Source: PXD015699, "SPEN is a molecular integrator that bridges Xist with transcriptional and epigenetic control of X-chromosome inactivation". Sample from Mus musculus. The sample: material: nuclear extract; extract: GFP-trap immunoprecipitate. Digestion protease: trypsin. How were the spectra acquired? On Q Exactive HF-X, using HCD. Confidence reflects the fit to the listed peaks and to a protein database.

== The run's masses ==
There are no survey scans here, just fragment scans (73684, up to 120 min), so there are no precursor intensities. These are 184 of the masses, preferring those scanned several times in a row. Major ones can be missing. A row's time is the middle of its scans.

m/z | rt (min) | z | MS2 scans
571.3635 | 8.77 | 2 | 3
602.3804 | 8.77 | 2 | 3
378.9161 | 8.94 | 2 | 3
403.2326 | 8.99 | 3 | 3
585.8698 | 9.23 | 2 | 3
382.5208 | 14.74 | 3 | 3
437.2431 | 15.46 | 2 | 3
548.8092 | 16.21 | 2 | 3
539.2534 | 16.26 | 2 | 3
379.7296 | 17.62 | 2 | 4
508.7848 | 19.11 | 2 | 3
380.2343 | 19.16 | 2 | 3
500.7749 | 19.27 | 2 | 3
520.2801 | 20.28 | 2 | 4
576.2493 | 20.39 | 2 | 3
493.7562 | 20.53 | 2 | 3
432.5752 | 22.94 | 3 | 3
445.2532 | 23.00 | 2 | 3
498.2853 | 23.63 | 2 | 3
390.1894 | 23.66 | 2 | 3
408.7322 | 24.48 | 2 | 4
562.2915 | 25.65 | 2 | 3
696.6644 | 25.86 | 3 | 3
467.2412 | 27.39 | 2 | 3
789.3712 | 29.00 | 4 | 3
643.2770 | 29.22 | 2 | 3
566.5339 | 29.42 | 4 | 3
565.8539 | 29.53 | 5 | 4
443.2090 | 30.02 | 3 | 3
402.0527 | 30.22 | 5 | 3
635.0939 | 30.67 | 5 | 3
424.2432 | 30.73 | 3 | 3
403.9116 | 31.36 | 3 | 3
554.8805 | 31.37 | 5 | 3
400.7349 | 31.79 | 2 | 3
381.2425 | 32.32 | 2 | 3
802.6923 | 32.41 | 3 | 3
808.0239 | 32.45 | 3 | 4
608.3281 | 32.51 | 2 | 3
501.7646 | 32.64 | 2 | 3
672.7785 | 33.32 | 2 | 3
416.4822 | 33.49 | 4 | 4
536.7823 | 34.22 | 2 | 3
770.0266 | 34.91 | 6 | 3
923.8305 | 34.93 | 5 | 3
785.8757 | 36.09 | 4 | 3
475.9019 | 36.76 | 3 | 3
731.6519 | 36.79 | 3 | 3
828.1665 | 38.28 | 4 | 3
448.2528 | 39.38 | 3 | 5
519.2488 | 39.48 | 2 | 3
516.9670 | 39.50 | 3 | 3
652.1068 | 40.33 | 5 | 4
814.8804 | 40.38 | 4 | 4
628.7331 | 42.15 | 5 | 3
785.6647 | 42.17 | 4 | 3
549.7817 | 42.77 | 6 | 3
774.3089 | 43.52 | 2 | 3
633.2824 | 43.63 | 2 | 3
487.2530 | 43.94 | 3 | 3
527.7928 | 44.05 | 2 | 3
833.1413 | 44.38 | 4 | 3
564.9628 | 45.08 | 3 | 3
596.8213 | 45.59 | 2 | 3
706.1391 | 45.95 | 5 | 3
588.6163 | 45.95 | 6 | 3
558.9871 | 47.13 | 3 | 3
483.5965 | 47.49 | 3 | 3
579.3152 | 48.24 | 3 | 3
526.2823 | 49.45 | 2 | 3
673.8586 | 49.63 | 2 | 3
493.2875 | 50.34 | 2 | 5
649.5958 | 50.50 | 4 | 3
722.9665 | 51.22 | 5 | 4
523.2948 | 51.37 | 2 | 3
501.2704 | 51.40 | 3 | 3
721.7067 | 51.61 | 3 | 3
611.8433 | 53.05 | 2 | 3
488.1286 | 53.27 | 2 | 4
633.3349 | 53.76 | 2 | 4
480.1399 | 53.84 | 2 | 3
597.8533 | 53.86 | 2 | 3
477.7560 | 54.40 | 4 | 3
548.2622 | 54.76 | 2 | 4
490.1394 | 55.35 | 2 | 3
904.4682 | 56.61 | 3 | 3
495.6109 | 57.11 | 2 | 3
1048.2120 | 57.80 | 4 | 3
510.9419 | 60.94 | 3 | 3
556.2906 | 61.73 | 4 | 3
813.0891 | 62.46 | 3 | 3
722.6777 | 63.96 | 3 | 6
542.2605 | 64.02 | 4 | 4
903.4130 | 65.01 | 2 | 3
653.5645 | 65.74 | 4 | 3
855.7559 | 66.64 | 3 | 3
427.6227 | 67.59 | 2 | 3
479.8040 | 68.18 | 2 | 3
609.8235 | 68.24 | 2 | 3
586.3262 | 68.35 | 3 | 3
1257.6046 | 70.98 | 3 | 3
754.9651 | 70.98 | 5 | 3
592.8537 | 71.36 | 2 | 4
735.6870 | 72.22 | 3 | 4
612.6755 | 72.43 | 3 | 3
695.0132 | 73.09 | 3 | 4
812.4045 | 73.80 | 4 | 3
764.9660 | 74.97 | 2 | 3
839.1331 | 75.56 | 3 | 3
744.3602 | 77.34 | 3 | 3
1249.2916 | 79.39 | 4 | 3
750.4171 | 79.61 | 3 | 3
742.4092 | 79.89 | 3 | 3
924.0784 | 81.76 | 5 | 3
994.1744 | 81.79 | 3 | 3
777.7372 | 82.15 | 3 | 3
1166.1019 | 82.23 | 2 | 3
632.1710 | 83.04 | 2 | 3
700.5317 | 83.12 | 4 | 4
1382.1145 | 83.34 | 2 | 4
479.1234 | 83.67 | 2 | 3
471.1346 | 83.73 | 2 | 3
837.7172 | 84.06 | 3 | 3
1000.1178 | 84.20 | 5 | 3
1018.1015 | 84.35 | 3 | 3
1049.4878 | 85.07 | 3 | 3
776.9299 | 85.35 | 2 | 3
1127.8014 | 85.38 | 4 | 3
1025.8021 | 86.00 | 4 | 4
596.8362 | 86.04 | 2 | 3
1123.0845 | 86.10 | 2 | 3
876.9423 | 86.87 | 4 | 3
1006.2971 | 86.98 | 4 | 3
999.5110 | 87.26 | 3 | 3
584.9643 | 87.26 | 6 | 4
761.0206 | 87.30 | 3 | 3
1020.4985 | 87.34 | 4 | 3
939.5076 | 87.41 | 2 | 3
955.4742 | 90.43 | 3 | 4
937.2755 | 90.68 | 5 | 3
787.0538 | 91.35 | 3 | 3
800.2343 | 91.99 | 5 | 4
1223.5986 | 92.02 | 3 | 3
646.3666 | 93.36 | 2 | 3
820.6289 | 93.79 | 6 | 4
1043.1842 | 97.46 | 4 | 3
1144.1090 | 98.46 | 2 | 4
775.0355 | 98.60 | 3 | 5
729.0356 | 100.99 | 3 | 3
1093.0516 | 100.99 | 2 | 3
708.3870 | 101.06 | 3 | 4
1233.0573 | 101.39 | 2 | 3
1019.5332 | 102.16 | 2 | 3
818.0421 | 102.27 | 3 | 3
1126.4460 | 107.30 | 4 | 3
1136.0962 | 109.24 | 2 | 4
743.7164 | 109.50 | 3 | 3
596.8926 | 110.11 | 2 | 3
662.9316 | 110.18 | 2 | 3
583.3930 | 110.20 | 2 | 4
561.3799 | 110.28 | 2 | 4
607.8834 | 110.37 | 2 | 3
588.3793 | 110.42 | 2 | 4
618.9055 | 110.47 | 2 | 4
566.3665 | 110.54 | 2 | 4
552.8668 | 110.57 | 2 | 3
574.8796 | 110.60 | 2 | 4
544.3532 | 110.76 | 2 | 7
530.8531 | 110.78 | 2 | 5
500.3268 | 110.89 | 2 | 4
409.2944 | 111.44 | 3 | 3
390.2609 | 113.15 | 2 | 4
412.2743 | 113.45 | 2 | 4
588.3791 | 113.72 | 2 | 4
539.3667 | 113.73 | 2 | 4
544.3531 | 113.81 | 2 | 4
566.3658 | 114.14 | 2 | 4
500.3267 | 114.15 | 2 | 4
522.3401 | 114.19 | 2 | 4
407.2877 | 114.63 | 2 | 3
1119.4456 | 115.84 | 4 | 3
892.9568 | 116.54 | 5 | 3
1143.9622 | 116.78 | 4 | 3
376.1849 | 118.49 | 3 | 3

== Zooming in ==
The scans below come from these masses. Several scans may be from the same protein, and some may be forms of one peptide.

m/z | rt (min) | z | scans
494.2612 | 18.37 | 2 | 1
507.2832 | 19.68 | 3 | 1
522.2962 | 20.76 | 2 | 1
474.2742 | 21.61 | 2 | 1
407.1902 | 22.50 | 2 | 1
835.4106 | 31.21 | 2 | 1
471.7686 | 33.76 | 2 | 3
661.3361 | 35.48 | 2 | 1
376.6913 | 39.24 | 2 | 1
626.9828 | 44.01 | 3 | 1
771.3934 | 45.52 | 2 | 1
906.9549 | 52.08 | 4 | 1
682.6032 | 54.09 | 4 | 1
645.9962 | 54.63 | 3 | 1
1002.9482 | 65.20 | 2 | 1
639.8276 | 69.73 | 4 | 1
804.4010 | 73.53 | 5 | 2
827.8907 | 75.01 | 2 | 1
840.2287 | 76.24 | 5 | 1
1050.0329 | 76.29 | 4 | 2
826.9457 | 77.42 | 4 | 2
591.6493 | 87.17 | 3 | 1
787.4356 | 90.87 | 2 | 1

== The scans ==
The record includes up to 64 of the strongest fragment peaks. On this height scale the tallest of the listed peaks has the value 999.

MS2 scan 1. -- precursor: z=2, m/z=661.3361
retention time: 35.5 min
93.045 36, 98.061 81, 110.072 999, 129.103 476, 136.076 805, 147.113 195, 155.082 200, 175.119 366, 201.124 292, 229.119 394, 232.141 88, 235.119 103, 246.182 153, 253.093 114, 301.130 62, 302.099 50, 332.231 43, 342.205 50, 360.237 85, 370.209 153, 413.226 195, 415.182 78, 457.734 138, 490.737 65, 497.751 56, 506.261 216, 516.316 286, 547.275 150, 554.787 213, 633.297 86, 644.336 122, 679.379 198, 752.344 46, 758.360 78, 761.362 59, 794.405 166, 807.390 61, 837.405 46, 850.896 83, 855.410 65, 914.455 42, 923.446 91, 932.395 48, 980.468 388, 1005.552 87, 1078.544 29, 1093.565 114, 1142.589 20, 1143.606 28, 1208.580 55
Top hit: LDLGEDYPSGKK (confidence 0.99)
Protein: ATP-dependent RNA helicase DHX15 (Dhx15, O35286)
Identified fragments: y1-H2O at 129.103, immonium Y at 136.076, y1 at 147.113, a2 at 201.124, b2 at 229.119, int GED at 302.099, y3 at 332.231, b3 at 342.205, int PSGK at 370.209, int DLGE at 415.182, y9^2 at 490.737, y5 at 516.316, y10^2 at 547.275, y6 at 679.379, y7 at 794.405, y8 at 923.446, y9 at 980.468, y10 at 1093.565, y11 at 1208.580

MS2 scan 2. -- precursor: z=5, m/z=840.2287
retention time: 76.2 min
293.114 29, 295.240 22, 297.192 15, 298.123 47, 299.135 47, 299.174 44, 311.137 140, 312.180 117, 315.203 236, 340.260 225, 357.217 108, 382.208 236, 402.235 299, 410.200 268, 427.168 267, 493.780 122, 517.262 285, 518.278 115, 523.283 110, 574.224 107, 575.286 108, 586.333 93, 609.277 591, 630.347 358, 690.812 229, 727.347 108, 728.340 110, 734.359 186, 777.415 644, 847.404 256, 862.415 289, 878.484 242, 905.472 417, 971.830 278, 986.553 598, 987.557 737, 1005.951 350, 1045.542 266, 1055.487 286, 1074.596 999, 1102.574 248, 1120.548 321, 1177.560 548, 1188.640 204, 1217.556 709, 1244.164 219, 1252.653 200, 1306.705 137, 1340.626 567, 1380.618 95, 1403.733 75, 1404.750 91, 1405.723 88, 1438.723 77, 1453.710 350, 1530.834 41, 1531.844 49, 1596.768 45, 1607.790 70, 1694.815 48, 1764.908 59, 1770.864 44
Top hit: QAAGVISLPVGGNKDKENTGVLHAFPPCEFSQQFLDSPAK (confidence 0.60)
Protein: RNA-binding protein 15 (Rbm15, Q0VBL3), if the peptide is right
Identified fragments: y3-H2O at 297.192, int PPC at 298.123, int AAGV at 299.174, b4-NH3 at 311.137, y3 at 315.203, int GVIS at 357.217, y4 at 402.235, b5-NH3 at 410.200, int PPCE at 427.168, y5 at 517.262, b6-NH3 at 523.283, y6 at 630.347, y7 at 777.415, y15^2 at 847.404, y8 at 905.472, b25-NH3^2 at 1244.164

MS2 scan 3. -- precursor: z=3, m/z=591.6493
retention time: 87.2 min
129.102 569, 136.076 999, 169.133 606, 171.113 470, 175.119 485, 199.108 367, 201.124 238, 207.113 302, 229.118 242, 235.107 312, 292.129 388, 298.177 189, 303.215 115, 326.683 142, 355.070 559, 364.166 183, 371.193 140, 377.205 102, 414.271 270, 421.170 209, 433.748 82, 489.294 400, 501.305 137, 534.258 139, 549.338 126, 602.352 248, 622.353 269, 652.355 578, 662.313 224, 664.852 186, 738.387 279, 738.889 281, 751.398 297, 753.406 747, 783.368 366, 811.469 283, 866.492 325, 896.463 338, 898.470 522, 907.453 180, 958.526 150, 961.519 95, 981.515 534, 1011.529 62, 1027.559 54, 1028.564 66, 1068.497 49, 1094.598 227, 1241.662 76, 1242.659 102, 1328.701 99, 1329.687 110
Top hit: TPVFSFLDLTYWKR (confidence 0.99)
Protein: SIN3-HDAC complex-associated factor (Sinhcaf, Q8C8M1)
Identified fragments: immonium Y at 136.076, a2 at 171.113, y1 at 175.119, b2 at 199.108, int LD-CO at 201.124, int FS-CO at 207.113, int LD at 229.118, int FS at 235.107, b3 at 298.177, y2 at 303.215, y4^2 at 326.683, y5^2 at 377.205, y6^2 at 433.748, y3 at 489.294, y4 at 652.355, y10^2 at 664.852, y11^2 at 738.387, y11^2 isotope at 738.889, y5 at 753.406, y6 at 866.492, b8 at 907.453, y7 at 981.515, y8 at 1094.598, y9 at 1241.662, y9 isotope at 1242.659, y10 at 1328.701

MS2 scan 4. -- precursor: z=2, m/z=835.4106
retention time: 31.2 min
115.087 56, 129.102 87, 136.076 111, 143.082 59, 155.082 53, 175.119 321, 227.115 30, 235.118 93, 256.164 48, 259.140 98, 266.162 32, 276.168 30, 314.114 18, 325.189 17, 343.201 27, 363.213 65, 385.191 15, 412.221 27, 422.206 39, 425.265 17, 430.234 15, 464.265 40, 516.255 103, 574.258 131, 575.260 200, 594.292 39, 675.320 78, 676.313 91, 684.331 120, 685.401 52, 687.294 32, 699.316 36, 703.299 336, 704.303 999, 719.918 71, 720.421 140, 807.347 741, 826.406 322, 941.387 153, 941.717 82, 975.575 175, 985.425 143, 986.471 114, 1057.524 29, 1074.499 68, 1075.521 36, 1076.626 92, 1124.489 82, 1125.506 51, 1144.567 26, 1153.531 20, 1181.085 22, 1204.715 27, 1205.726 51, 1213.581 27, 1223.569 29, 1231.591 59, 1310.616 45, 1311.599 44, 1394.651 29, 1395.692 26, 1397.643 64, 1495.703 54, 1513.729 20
Top hit: AALSSVRGDEASSYTR (confidence 0.99)
Protein: Zinc finger CCCH domain-containing protein 11A (Zc3h11a, Q6NZF1)
Identified fragments: a2 at 115.087, immonium Y at 136.076, b2 at 143.082, y1 at 175.119, b3 at 256.164, y2-NH3 at 259.140, y2 at 276.168, b4-H2O at 325.189, b4 at 343.201, b5-H2O at 412.221, y3-NH3 at 422.206, b5 at 430.234, y6 at 684.331, b7 at 685.401, y13-NH3^2 at 699.316, p-H2O^2 at 826.406, y9 at 985.425, b11 at 1057.524, y10-NH3 at 1124.489, b12 at 1144.567, b13-H2O at 1213.581, y11-NH3 at 1223.569, b13 at 1231.591, y12-NH3 at 1310.616, b14 at 1394.651, y13-NH3 at 1397.643, b15 at 1495.703

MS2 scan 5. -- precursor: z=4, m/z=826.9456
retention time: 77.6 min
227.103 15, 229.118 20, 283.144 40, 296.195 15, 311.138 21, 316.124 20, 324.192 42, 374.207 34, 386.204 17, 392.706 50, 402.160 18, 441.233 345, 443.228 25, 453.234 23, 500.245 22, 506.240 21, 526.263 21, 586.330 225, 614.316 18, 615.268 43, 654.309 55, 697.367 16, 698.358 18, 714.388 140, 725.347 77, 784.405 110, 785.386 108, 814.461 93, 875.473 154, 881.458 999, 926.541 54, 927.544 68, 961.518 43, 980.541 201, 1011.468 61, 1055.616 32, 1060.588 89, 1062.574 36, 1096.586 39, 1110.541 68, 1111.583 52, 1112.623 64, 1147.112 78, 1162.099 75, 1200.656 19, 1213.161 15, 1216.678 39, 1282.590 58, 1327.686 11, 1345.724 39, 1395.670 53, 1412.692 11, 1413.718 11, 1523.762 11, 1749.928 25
Top hit: REVDDLGPEVGDIKIIPLYSTLPPQQQQR (confidence 0.90)
Protein: ATP-dependent RNA helicase DHX15 (Dhx15, O35286)
Identified fragments: int PE at 227.103, int EV at 229.118, int PLY at 374.207, y6^2 at 392.706, y7^2 at 441.233, b4 at 500.245, b9^2 at 506.240, b5 at 615.268, y6 at 784.405, b7 at 785.386, b16^2 at 875.473, y7 at 881.458, b18^2 at 980.541, b9 at 1011.468, y18-H2O^2 at 1060.588, b20-H2O^2 at 1096.586, b10 at 1110.541, b21-H2O^2 at 1147.112, b12 at 1282.590, y11-H2O at 1327.686, b13 at 1395.670, b14 at 1523.762, b16 at 1749.928

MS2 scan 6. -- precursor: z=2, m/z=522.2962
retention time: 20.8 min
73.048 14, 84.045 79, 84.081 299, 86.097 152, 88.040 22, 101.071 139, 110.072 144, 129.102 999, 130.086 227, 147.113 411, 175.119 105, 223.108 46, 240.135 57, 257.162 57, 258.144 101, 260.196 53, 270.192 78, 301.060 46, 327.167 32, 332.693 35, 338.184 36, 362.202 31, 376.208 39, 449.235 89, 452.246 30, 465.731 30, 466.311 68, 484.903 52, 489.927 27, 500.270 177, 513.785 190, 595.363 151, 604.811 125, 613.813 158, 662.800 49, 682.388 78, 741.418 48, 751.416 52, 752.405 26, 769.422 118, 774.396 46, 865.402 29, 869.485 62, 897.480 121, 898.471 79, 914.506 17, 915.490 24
Top hit: RLPVESSQK (confidence 0.99)
Protein: Zinc finger CCCH domain-containing protein 11A (Zc3h11a, Q6NZF1)
Identified fragments: immonium E-H2O at 84.045, immonium K-NH3 at 84.081, immonium L/I at 86.097, immonium Q at 101.071, y1-H2O at 129.102, y1-NH3 at 130.086, y1 at 147.113, y2-H2O at 257.162, y2-NH3 at 258.144, b2 at 270.192, b6-H2O^2 at 332.693, y3 at 362.202, b7-H2O^2 at 376.208, y4 at 449.235, b4 at 466.311, p-NH3^2 at 513.785, b5 at 595.363, b6 at 682.388, b7-H2O at 751.416, b7 at 769.422, y7 at 774.396, a8 at 869.485, b8 at 897.480

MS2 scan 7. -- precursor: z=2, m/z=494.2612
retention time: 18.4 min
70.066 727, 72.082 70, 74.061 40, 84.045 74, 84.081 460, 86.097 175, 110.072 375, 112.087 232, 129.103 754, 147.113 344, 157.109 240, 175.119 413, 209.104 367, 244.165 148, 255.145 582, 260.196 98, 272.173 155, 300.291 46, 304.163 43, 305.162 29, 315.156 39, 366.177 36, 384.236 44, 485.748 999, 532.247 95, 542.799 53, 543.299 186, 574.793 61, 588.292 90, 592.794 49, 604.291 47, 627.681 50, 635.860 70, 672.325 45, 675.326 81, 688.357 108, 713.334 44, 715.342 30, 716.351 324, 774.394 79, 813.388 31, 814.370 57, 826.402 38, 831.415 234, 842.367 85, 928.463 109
Top hit: RGVACTQPR (confidence 0.99)
Protein: ATP-dependent RNA helicase DHX15 (Dhx15, O35286)
Identified fragments: immonium P at 70.066, immonium V at 72.082, immonium T at 74.061, immonium Q-NH3 at 84.045, immonium R-NH3 at 112.087, y1-H2O at 157.109, y1 at 175.119, y2-NH3 at 255.145, y2 at 272.173, b4 at 384.236, p-NH3^2 at 485.748, b6 at 588.292, y5 at 604.291, y6 at 675.326, a7 at 688.357, b7 at 716.351, y7 at 774.394, y8 at 831.415

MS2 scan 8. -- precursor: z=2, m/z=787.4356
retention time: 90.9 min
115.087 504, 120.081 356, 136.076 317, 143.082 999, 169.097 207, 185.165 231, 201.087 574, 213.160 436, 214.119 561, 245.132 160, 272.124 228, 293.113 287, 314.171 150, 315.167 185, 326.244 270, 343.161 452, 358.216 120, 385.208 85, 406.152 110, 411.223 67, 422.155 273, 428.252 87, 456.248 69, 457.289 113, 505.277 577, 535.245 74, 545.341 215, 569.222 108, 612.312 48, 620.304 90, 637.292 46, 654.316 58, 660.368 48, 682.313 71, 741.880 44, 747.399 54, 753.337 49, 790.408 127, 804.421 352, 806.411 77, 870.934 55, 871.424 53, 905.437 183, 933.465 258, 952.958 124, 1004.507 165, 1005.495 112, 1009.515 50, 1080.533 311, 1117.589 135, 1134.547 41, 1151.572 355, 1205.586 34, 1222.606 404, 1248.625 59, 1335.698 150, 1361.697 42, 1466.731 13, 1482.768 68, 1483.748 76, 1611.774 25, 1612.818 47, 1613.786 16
Top hit: VLLMLVDGIDPNFK (confidence 0.99)
Protein: Histone-lysine N-methyltransferase EHMT1 (Ehmt1, Q5DW34)
Identified fragments: immonium F at 120.081, a2 at 185.165, b2 at 213.160, int VDG at 272.124, b3 at 326.244, int LLM at 358.216, int LVDG at 385.208, b4 at 457.289, y4 at 505.277, y5 at 620.304, y7 at 790.408, y8 at 905.437, y9 at 1004.507, y10 at 1117.589, y11 at 1248.625
Probably mixed in: AAAEIYEEFLAAFEGSDGNKVK, charge 3, m/z 787.05; its peaks: b2 at 143.082, b3 at 214.119, b4 at 343.161, b5 at 456.248, y5 at 545.341, y6 at 660.368, y7 at 747.399, y8 at 804.421, y9 at 933.465, y10 at 1080.533, y11 at 1151.572, y12 at 1222.606, y13 at 1335.698, y14 at 1482.768

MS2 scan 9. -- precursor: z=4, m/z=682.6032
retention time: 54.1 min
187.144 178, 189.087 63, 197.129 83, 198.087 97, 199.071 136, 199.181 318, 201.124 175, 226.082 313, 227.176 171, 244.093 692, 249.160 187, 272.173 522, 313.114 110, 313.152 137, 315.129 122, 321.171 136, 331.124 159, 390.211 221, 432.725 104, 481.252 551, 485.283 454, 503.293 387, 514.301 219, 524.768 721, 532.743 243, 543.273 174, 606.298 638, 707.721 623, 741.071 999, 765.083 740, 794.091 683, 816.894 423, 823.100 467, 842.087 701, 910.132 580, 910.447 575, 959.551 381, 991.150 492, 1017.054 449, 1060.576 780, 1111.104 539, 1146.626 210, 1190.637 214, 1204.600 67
Top hit: SSSSSATSDTAASTQRPLRNLVSYLK (confidence 0.60)
Protein: RNA-binding protein 15 (Rbm15, Q0VBL3), if the peptide is right
Identified fragments: b3-H2O at 244.093, b4-H2O at 331.124, y20^3 at 741.071, y17^2 at 959.551, y18^2 at 1017.054, y19^2 at 1060.576, y20^2 at 1111.104, y21^2 at 1146.626

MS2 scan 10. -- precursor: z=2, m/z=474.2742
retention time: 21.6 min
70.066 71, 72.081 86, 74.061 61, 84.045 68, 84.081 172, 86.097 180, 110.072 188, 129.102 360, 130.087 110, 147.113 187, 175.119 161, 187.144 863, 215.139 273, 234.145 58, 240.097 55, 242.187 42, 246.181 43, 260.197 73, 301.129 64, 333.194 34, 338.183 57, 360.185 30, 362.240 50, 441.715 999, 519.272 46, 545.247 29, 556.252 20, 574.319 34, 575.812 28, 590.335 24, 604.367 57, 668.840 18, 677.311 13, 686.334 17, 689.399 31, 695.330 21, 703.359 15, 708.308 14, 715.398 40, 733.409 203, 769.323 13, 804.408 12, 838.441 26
Top hit: TLEEIKSK (confidence 0.99)
Protein: Zinc finger CCCH domain-containing protein 11A (Zc3h11a, Q6NZF1)
Identified fragments: a1 at 74.061, immonium E-H2O at 84.045, immonium K-NH3 at 84.081, immonium L/I at 86.097, y1-H2O at 129.102, y1-NH3 at 130.087, y1 at 147.113, a2 at 187.144, b2 at 215.139, y2 at 234.145, int IK at 242.187, y3 at 362.240, y5 at 604.367, y6-H2O at 715.398, y6 at 733.409

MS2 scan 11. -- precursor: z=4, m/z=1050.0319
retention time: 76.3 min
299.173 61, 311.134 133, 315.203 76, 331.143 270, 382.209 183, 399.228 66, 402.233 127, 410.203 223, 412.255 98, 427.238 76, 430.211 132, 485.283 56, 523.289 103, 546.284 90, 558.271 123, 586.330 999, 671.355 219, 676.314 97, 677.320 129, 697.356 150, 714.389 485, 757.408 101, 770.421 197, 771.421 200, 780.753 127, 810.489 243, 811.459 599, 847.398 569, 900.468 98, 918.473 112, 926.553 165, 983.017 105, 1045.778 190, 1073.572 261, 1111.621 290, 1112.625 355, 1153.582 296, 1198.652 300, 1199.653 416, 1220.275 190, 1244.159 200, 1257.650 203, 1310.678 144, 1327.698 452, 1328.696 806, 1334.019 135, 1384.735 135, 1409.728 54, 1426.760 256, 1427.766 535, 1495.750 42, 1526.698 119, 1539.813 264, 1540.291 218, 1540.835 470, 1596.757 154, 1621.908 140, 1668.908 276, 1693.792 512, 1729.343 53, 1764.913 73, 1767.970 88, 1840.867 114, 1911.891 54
Top hit: QAAGVISLPVGGNKDKENTGVLHAFPPCEFSQQFLDSPAK (confidence 0.60)
Protein: RNA-binding protein 15 (Rbm15, Q0VBL3), if the peptide is right
Identified fragments: b4-NH3 at 311.134, y3 at 315.203, y4 at 402.233, b5-NH3 at 410.203, b5 at 427.238, b6-NH3 at 523.289, y15^2 at 847.398, p-NH3^4 at 1045.778, b25-NH3^2 at 1244.159, y35^3 at 1257.650, y14 at 1596.757, y15 at 1693.792, y32^2 at 1729.343, y16 at 1840.867, y17 at 1911.891

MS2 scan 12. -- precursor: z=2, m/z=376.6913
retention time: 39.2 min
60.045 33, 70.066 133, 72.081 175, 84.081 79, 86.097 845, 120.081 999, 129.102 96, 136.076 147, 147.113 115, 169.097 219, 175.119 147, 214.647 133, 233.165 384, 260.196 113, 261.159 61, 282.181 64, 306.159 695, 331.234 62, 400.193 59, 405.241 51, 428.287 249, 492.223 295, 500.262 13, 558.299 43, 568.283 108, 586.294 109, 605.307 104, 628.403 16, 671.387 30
Top hit: AFCVANK (confidence 0.70)
Protein: Arf-GAP with coiled-coil, ANK repeat and PH domain-containing protein 2 (Acap2, Q6ZQK5), if the peptide is right
Identified fragments: immonium V at 72.081, immonium K-NH3 at 84.081, immonium F at 120.081, y1-H2O at 129.102, y1 at 147.113, y2 at 261.159, b5 at 492.223
Probably mixed in: ERGGVSLPALK, charge 3, m/z 376.22; its peaks: y2 at 260.196, y3 at 331.234, b4 at 400.193, y4 at 428.287, b6 at 586.294, y6 at 628.403

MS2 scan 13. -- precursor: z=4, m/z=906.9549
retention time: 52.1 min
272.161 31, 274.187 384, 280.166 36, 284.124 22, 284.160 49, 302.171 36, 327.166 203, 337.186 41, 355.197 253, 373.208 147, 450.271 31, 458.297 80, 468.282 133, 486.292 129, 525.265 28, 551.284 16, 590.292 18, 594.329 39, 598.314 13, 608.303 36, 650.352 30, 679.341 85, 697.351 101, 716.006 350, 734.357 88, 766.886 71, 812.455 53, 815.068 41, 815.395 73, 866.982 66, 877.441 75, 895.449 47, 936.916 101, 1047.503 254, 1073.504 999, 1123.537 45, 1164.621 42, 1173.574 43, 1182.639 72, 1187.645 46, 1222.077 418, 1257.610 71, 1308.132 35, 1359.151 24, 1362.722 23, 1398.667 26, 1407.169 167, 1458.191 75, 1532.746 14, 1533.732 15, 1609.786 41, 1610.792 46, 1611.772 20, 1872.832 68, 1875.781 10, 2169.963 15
Top hit: TLSALPQTPTTAPTVPGEGSADTEDRKPTASGTDVR (confidence 0.90)
Protein: Histone-lysine N-methyltransferase EHMT1 (Ehmt1, Q5DW34)
Identified fragments: int LSA at 272.161, y2 at 274.187, int PGE at 284.124, b3-H2O at 284.160, b3 at 302.171, int PQT at 327.166, b4-H2O at 355.197, b4 at 373.208, a5 at 458.297, b5-H2O at 468.282, b5 at 486.292, int PQTPT at 525.265, y11^2 at 594.329, y21^3 at 716.006, y14^2 at 766.886, b8 at 812.455, y24^3 at 815.068, y15-H2O^2 at 815.395, y21^2 at 1073.504, b12-H2O at 1164.621, y23^2 at 1173.574, b12 at 1182.639, y11 at 1187.645, y24^2 at 1222.077, y25^2 at 1257.610, y26^2 at 1308.132, b14-H2O at 1362.722, y28-NH3^2 at 1398.667, y28^2 at 1407.169, b33-H2O^2 at 1609.786

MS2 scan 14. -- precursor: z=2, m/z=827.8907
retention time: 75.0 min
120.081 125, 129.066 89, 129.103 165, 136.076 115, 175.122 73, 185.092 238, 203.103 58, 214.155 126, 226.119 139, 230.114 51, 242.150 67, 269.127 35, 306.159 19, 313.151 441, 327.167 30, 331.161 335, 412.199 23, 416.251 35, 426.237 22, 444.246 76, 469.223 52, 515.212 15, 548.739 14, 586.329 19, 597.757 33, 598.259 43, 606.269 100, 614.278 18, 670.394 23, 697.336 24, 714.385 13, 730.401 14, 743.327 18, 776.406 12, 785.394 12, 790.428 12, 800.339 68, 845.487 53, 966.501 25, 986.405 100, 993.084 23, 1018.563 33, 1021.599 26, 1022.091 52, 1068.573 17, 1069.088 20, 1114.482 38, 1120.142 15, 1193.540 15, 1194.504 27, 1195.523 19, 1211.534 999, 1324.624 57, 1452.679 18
Top hit: TTQIPQWCVEYMR (confidence 0.99)
Protein: ATP-dependent RNA helicase DHX15 (Dhx15, O35286)
Identified fragments: immonium Y at 136.076, y1 at 175.122, b2-H2O at 185.092, b2 at 203.103, int QI-CO at 214.155, int PQ at 226.119, int TQ at 230.114, int QI at 242.150, y2 at 306.159, b3-H2O at 313.151, b3 at 331.161, int PQW at 412.199, a4 at 416.251, b4-H2O at 426.237, b4 at 444.246, y3 at 469.223, y8-H2O^2 at 548.739, y9-NH3^2 at 597.757, y4 at 598.259, y9^2 at 606.269, int PQWCV at 614.278, y5 at 697.336, y6 at 800.339, y8 at 1114.482, y9-NH3 at 1194.504, y9 at 1211.534, y10 at 1324.624, y11 at 1452.679

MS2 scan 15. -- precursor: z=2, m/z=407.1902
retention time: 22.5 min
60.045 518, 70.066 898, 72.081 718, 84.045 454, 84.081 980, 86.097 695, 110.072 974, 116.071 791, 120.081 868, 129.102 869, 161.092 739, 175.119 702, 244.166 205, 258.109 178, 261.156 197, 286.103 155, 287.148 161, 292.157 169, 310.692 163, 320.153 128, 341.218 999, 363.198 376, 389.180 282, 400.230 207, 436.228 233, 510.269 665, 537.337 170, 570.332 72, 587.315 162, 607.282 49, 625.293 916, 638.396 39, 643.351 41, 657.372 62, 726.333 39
Top hit: STDFTSR (confidence 0.95)
Protein: ATP-dependent RNA helicase DHX15 (Dhx15, O35286)
Identified fragments: a1 at 60.045, immonium F at 120.081, a2 at 161.092, y1 at 175.119, b3-H2O at 286.103, y3 at 363.198, y4 at 510.269, y5-H2O at 607.282, y5 at 625.293, y6 at 726.333

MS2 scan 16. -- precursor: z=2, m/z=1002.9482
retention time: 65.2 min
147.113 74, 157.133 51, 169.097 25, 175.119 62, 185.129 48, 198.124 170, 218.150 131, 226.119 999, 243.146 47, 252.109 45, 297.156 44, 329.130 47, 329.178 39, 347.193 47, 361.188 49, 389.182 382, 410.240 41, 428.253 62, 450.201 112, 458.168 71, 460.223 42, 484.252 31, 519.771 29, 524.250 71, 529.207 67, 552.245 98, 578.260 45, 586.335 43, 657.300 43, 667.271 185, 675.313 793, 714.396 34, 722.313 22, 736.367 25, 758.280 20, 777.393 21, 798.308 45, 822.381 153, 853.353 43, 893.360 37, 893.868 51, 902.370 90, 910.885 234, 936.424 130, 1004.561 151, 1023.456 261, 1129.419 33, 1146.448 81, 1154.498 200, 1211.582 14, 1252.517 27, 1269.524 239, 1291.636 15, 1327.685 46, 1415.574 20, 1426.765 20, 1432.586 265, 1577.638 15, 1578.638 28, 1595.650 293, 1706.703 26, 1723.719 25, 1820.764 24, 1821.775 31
Top hit: IAPQYYDMSNFPQCEAK (confidence 0.99)
Protein: ATP-dependent RNA helicase DHX15 (Dhx15, O35286)
Identified fragments: y1 at 147.113, a2 at 157.133, int AP at 169.097, b2 at 185.129, int PQ-CO at 198.124, y2 at 218.150, int PQ at 226.119, int APQ at 297.156, int PQC at 329.130, y3 at 347.193, int PQY at 389.182, b4 at 410.240, y4 at 450.201, int PQCE at 458.168, int APQY at 460.223, int PQCEA at 529.207, int PQYY at 552.245, y5 at 578.260, y6-H2O at 657.300, int PQYYD at 667.271, y6 at 675.313, b6 at 736.367, int PQYYDM at 798.308, y7 at 822.381, y14-H2O^2 at 853.353, y15-NH3^2 at 902.370, y15^2 at 910.885, y8 at 936.424, y9 at 1023.456, y10 at 1154.498, y11 at 1269.524, y12-NH3 at 1415.574, y12 at 1432.586, y13-H2O at 1577.638, y13-NH3 at 1578.638, y13 at 1595.650, y14 at 1723.719, y15 at 1820.764, y15 isotope at 1821.775

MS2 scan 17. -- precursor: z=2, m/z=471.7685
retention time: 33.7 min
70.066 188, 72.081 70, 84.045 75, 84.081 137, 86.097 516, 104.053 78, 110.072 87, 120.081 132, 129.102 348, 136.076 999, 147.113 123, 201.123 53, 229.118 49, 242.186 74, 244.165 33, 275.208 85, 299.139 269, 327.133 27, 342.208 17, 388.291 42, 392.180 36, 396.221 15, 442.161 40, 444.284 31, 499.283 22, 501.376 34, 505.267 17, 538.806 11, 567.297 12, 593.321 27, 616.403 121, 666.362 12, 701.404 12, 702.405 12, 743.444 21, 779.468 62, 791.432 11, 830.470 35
Top hit: YYDILKK (confidence 0.98)
Protein: ATP-dependent RNA helicase DHX15 (Dhx15, O35286) (or a close relative)
Identified fragments: immonium K-NH3 at 84.081, immonium L/I at 86.097, y1-H2O at 129.102, immonium Y at 136.076, y1 at 147.113, int DI-CO at 201.123, int DI at 229.118, int LK at 242.186, y2 at 275.208, a2 at 299.139, b2 at 327.133, y3 at 388.291, int YDI at 392.180, b3 at 442.161, y4 at 501.376, int YDIL at 505.267, y5 at 616.403, y6 at 779.468

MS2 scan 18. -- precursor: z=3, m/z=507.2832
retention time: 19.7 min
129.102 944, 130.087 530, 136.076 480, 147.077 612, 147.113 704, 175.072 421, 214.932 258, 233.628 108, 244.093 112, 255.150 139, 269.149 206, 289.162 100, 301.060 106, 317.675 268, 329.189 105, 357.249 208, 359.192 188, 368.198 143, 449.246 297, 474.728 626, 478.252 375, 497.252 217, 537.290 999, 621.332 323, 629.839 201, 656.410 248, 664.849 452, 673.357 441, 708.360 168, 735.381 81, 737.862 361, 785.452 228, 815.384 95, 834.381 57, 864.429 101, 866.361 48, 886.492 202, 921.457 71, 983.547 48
Top hit: HRTAAPTEGKNPLK (confidence 0.99)
Protein: RNA-binding protein 15 (Rbm15, Q0VBL3)
Identified fragments: y1-H2O at 129.102, y1-NH3 at 130.087, y1 at 147.113, b4^2 at 233.628, b5^2 at 269.149, b6^2 at 317.675, y3 at 357.249, b7-H2O^2 at 359.192, b7^2 at 368.198, b5 at 537.290, y6 at 656.410, b7 at 735.381, y7 at 785.452, b8 at 864.429, y8 at 886.492, b9 at 921.457, y9 at 983.547

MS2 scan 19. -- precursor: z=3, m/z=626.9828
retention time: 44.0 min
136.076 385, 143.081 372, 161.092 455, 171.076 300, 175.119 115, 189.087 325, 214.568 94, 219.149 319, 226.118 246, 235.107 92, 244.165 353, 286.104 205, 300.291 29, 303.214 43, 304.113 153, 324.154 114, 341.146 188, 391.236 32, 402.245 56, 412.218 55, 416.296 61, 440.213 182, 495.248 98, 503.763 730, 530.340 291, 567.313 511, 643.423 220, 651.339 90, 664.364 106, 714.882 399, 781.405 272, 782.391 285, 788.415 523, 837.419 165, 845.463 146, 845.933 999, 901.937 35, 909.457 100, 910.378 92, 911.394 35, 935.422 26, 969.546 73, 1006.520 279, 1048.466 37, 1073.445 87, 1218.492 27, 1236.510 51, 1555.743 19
Top hit: STDFTSRDYYINIRK (confidence 0.99)
Protein: ATP-dependent RNA helicase DHX15 (Dhx15, O35286)
Identified fragments: immonium Y at 136.076, a2 at 161.092, b2-H2O at 171.076, b2 at 189.087, b3-H2O at 286.104, y2 at 303.214, b3 at 304.113, y3 at 416.296, y4 at 530.340, y5 at 643.423, y10^2 at 664.364, y11^2 at 714.882, y12^2 at 788.415, y13-NH3^2 at 837.419, y13^2 at 845.933, b8 at 910.378, y7 at 969.546, b9 at 1073.445, b10-H2O at 1218.492, b10 at 1236.510

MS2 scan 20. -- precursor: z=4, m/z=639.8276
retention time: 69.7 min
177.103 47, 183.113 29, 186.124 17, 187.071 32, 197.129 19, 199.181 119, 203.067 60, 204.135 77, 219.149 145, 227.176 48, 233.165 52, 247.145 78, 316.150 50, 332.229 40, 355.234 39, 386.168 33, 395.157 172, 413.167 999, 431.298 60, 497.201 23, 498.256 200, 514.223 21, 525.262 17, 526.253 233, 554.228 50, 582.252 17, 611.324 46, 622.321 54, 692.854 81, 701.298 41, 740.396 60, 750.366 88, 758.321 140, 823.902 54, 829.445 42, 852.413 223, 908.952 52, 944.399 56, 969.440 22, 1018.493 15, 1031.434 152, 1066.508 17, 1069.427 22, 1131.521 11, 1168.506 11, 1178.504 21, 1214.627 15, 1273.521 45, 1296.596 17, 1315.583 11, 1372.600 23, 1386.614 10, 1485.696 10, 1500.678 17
Top hit: LIQAGEQLGFDYGERFWDVKGK (confidence 0.99)
Protein: Histone-lysine N-methyltransferase EHMT1 (Ehmt1, Q5DW34)
Identified fragments: y2-H2O at 186.124, a2 at 199.181, y2 at 204.135, b2 at 227.176, y3 at 332.229, b3 at 355.234, int QAGE at 386.168, y4 at 431.298, y10^2 at 611.324, y11^2 at 692.854, b7 at 740.396, y12^2 at 750.366, y13^2 at 823.902, y14^2 at 852.413, y15^2 at 908.952

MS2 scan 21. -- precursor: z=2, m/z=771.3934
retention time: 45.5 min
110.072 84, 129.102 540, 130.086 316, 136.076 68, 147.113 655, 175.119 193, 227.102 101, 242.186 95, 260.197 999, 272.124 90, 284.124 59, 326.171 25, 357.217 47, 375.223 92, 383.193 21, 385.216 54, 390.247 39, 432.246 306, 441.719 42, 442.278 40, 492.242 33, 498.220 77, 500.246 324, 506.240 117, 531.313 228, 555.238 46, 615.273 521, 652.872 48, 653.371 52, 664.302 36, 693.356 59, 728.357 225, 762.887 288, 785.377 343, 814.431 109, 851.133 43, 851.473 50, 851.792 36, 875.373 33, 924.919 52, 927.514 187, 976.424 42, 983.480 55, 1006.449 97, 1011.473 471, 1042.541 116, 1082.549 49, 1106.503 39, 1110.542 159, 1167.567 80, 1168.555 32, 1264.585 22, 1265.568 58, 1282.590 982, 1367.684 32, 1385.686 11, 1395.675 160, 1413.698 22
Compared with scan 5, this peptide measures about 1762.98 Da lighter. Shared peaks include scan 5's b4, b5, b7, b9, b9^2, b10, b12 and b13.
Top hit: REVDDLGPEVGDIK (confidence 0.99)
Protein: ATP-dependent RNA helicase DHX15 (Dhx15, O35286)
Identified fragments: y1-H2O at 129.102, y1-NH3 at 130.086, y1 at 147.113, int PE at 227.102, y2-H2O at 242.186, y2 at 260.197, int VGD at 272.124, int GPE at 284.124, int PEV at 326.171, y3-H2O at 357.217, y3 at 375.223, int DLGP at 383.193, b3 at 385.216, y4 at 432.246, b8^2 at 441.719, int PEVGD at 498.220, b4 at 500.246, b9^2 at 506.240, y5 at 531.313, b5 at 615.273, b6 at 728.357, p-NH3^2 at 762.887, b7 at 785.377, y8 at 814.431, y9 at 927.514, a9 at 983.480, b9 at 1011.473, y10 at 1042.541, a10 at 1082.549, b10 at 1110.542, b11 at 1167.567, b12-H2O at 1264.585, b12-NH3 at 1265.568, b12 at 1282.590, a13 at 1367.684, y13 at 1385.686, b13 at 1395.675

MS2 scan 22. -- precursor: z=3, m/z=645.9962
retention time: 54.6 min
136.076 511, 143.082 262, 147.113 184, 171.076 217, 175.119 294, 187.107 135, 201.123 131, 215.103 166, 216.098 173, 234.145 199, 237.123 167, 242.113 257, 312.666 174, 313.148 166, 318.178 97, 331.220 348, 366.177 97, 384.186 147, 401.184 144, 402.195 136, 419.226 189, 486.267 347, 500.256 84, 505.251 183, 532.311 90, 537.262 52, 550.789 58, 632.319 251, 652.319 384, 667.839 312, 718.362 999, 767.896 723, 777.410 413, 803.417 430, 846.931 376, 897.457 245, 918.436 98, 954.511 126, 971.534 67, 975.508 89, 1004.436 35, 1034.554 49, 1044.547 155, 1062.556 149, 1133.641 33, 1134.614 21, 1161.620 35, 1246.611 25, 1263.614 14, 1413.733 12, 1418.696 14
Top hit: AATSAVTAYEPLDSLDRR (confidence 0.99)
Protein: RNA-binding protein 15 (Rbm15, Q0VBL3)
Identified fragments: immonium Y at 136.076, b2 at 143.082, y1 at 175.119, int VT at 201.123, b4-H2O at 313.148, y2 at 331.220, b5-H2O at 384.186, b5 at 402.195, y8^2 at 486.267, y9^2 at 550.789, y10^2 at 632.319, y11^2 at 667.839, y12^2 at 718.362, y13^2 at 767.896, y14^2 at 803.417, y15^2 at 846.931, y16^2 at 897.457, y8 at 971.534, y10-NH3 at 1246.611, y12-NH3 at 1418.696

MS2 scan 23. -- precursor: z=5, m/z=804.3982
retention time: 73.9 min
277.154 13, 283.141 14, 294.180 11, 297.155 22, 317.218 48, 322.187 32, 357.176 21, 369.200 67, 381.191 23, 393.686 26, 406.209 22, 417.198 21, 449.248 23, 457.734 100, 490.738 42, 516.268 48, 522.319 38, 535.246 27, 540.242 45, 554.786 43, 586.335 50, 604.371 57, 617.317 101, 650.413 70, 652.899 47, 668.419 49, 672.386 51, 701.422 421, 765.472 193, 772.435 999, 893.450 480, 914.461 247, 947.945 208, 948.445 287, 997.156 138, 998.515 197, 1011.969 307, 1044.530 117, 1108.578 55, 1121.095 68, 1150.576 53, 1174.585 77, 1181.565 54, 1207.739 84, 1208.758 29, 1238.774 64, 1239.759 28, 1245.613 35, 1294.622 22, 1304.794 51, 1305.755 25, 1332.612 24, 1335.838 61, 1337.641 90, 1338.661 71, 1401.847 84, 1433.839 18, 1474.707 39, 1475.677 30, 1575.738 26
Top hit: VDFADTEHRYQQQYLQPLPLTHYELVTDTFGHR (confidence 0.90)
Protein: RNA-binding protein 15 (Rbm15, Q0VBL3)
Identified fragments: y3 at 369.200, y7^2 at 417.198, int PLTH at 449.248, y8-H2O^2 at 457.734, y4 at 516.268, b13^3 at 540.242, y5 at 617.317, y15^2 at 893.450, y8-H2O at 914.461, b15^2 at 947.945, b15^2 isotope at 948.445, y17^2 at 998.515, b16^2 at 1011.969, y10 at 1174.585, y11 at 1337.641, y12 at 1474.707, y13 at 1575.738

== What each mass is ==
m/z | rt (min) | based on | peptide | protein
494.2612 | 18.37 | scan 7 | RGVACTQPR | Dhx15
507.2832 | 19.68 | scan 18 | HRTAAPTEGKNPLK | Rbm15
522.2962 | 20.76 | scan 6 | RLPVESSQK | Zc3h11a
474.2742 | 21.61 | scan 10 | TLEEIKSK | Zc3h11a
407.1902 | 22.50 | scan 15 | STDFTSR | Dhx15
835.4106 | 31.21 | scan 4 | AALSSVRGDEASSYTR | Zc3h11a
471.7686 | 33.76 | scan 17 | YYDILKK | Dhx15 (or a close relative)
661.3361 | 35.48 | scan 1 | LDLGEDYPSGKK | Dhx15
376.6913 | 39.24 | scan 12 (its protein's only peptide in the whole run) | AFCVANK (uncertain) | Acap2, if the peptide is right (rests on one peptide)
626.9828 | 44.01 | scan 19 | STDFTSRDYYINIRK | Dhx15
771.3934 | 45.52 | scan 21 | REVDDLGPEVGDIK | Dhx15
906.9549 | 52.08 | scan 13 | TLSALPQTPTTAPTVPGEGSADTEDRKPTASGTDVR | Ehmt1
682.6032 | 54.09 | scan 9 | SSSSSATSDTAASTQRPLRNLVSYLK (uncertain) | Rbm15, if the peptide is right
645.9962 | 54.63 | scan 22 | AATSAVTAYEPLDSLDRR | Rbm15
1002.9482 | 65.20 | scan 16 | IAPQYYDMSNFPQCEAK | Dhx15
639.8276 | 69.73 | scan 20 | LIQAGEQLGFDYGERFWDVKGK | Ehmt1
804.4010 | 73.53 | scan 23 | VDFADTEHRYQQQYLQPLPLTHYELVTDTFGHR | Rbm15
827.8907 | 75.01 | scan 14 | TTQIPQWCVEYMR | Dhx15
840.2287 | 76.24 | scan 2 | QAAGVISLPVGGNKDKENTGVLHAFPPCEFSQQFLDSPAK (uncertain) | Rbm15, if the peptide is right
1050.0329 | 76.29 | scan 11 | QAAGVISLPVGGNKDKENTGVLHAFPPCEFSQQFLDSPAK (uncertain) | Rbm15, if the peptide is right
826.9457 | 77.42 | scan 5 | REVDDLGPEVGDIKIIPLYSTLPPQQQQR | Dhx15
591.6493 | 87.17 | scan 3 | TPVFSFLDLTYWKR | Sinhcaf
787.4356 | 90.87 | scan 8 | VLLMLVDGIDPNFK | Ehmt1

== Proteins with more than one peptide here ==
- Scans 1, 5, 7, 14, 15, 16, 17, 19 and 21: 9 peptides of ATP-dependent RNA helicase DHX15 (Dhx15, O35286). These scans cover residues 7-18, 127-133, 167-179, 186-194, 371-399, 677-691 and 761-777 of its 795 residues. 1 of the peptides could also come from a close relative.
- Scans 4, 6 and 10: 3 peptides of Zinc finger CCCH domain-containing protein 11A (Zc3h11a, Q6NZF1). These scans cover residues 216-223, 558-573 and 593-601 of its 792 residues.
- Scans 8, 13 and 20: 3 peptides of Histone-lysine N-methyltransferase EHMT1 (Ehmt1, Q5DW34). These scans cover residues 165-200, 752-765 and 1229-1250 of its 1296 residues.
- Scans 18, 22 and 23: 3 peptides of RNA-binding protein 15 (Rbm15, Q0VBL3). These scans cover residues 523-555, 599-616 and 732-745 of its 962 residues. Scans 2, 9 and 11 may belong here too.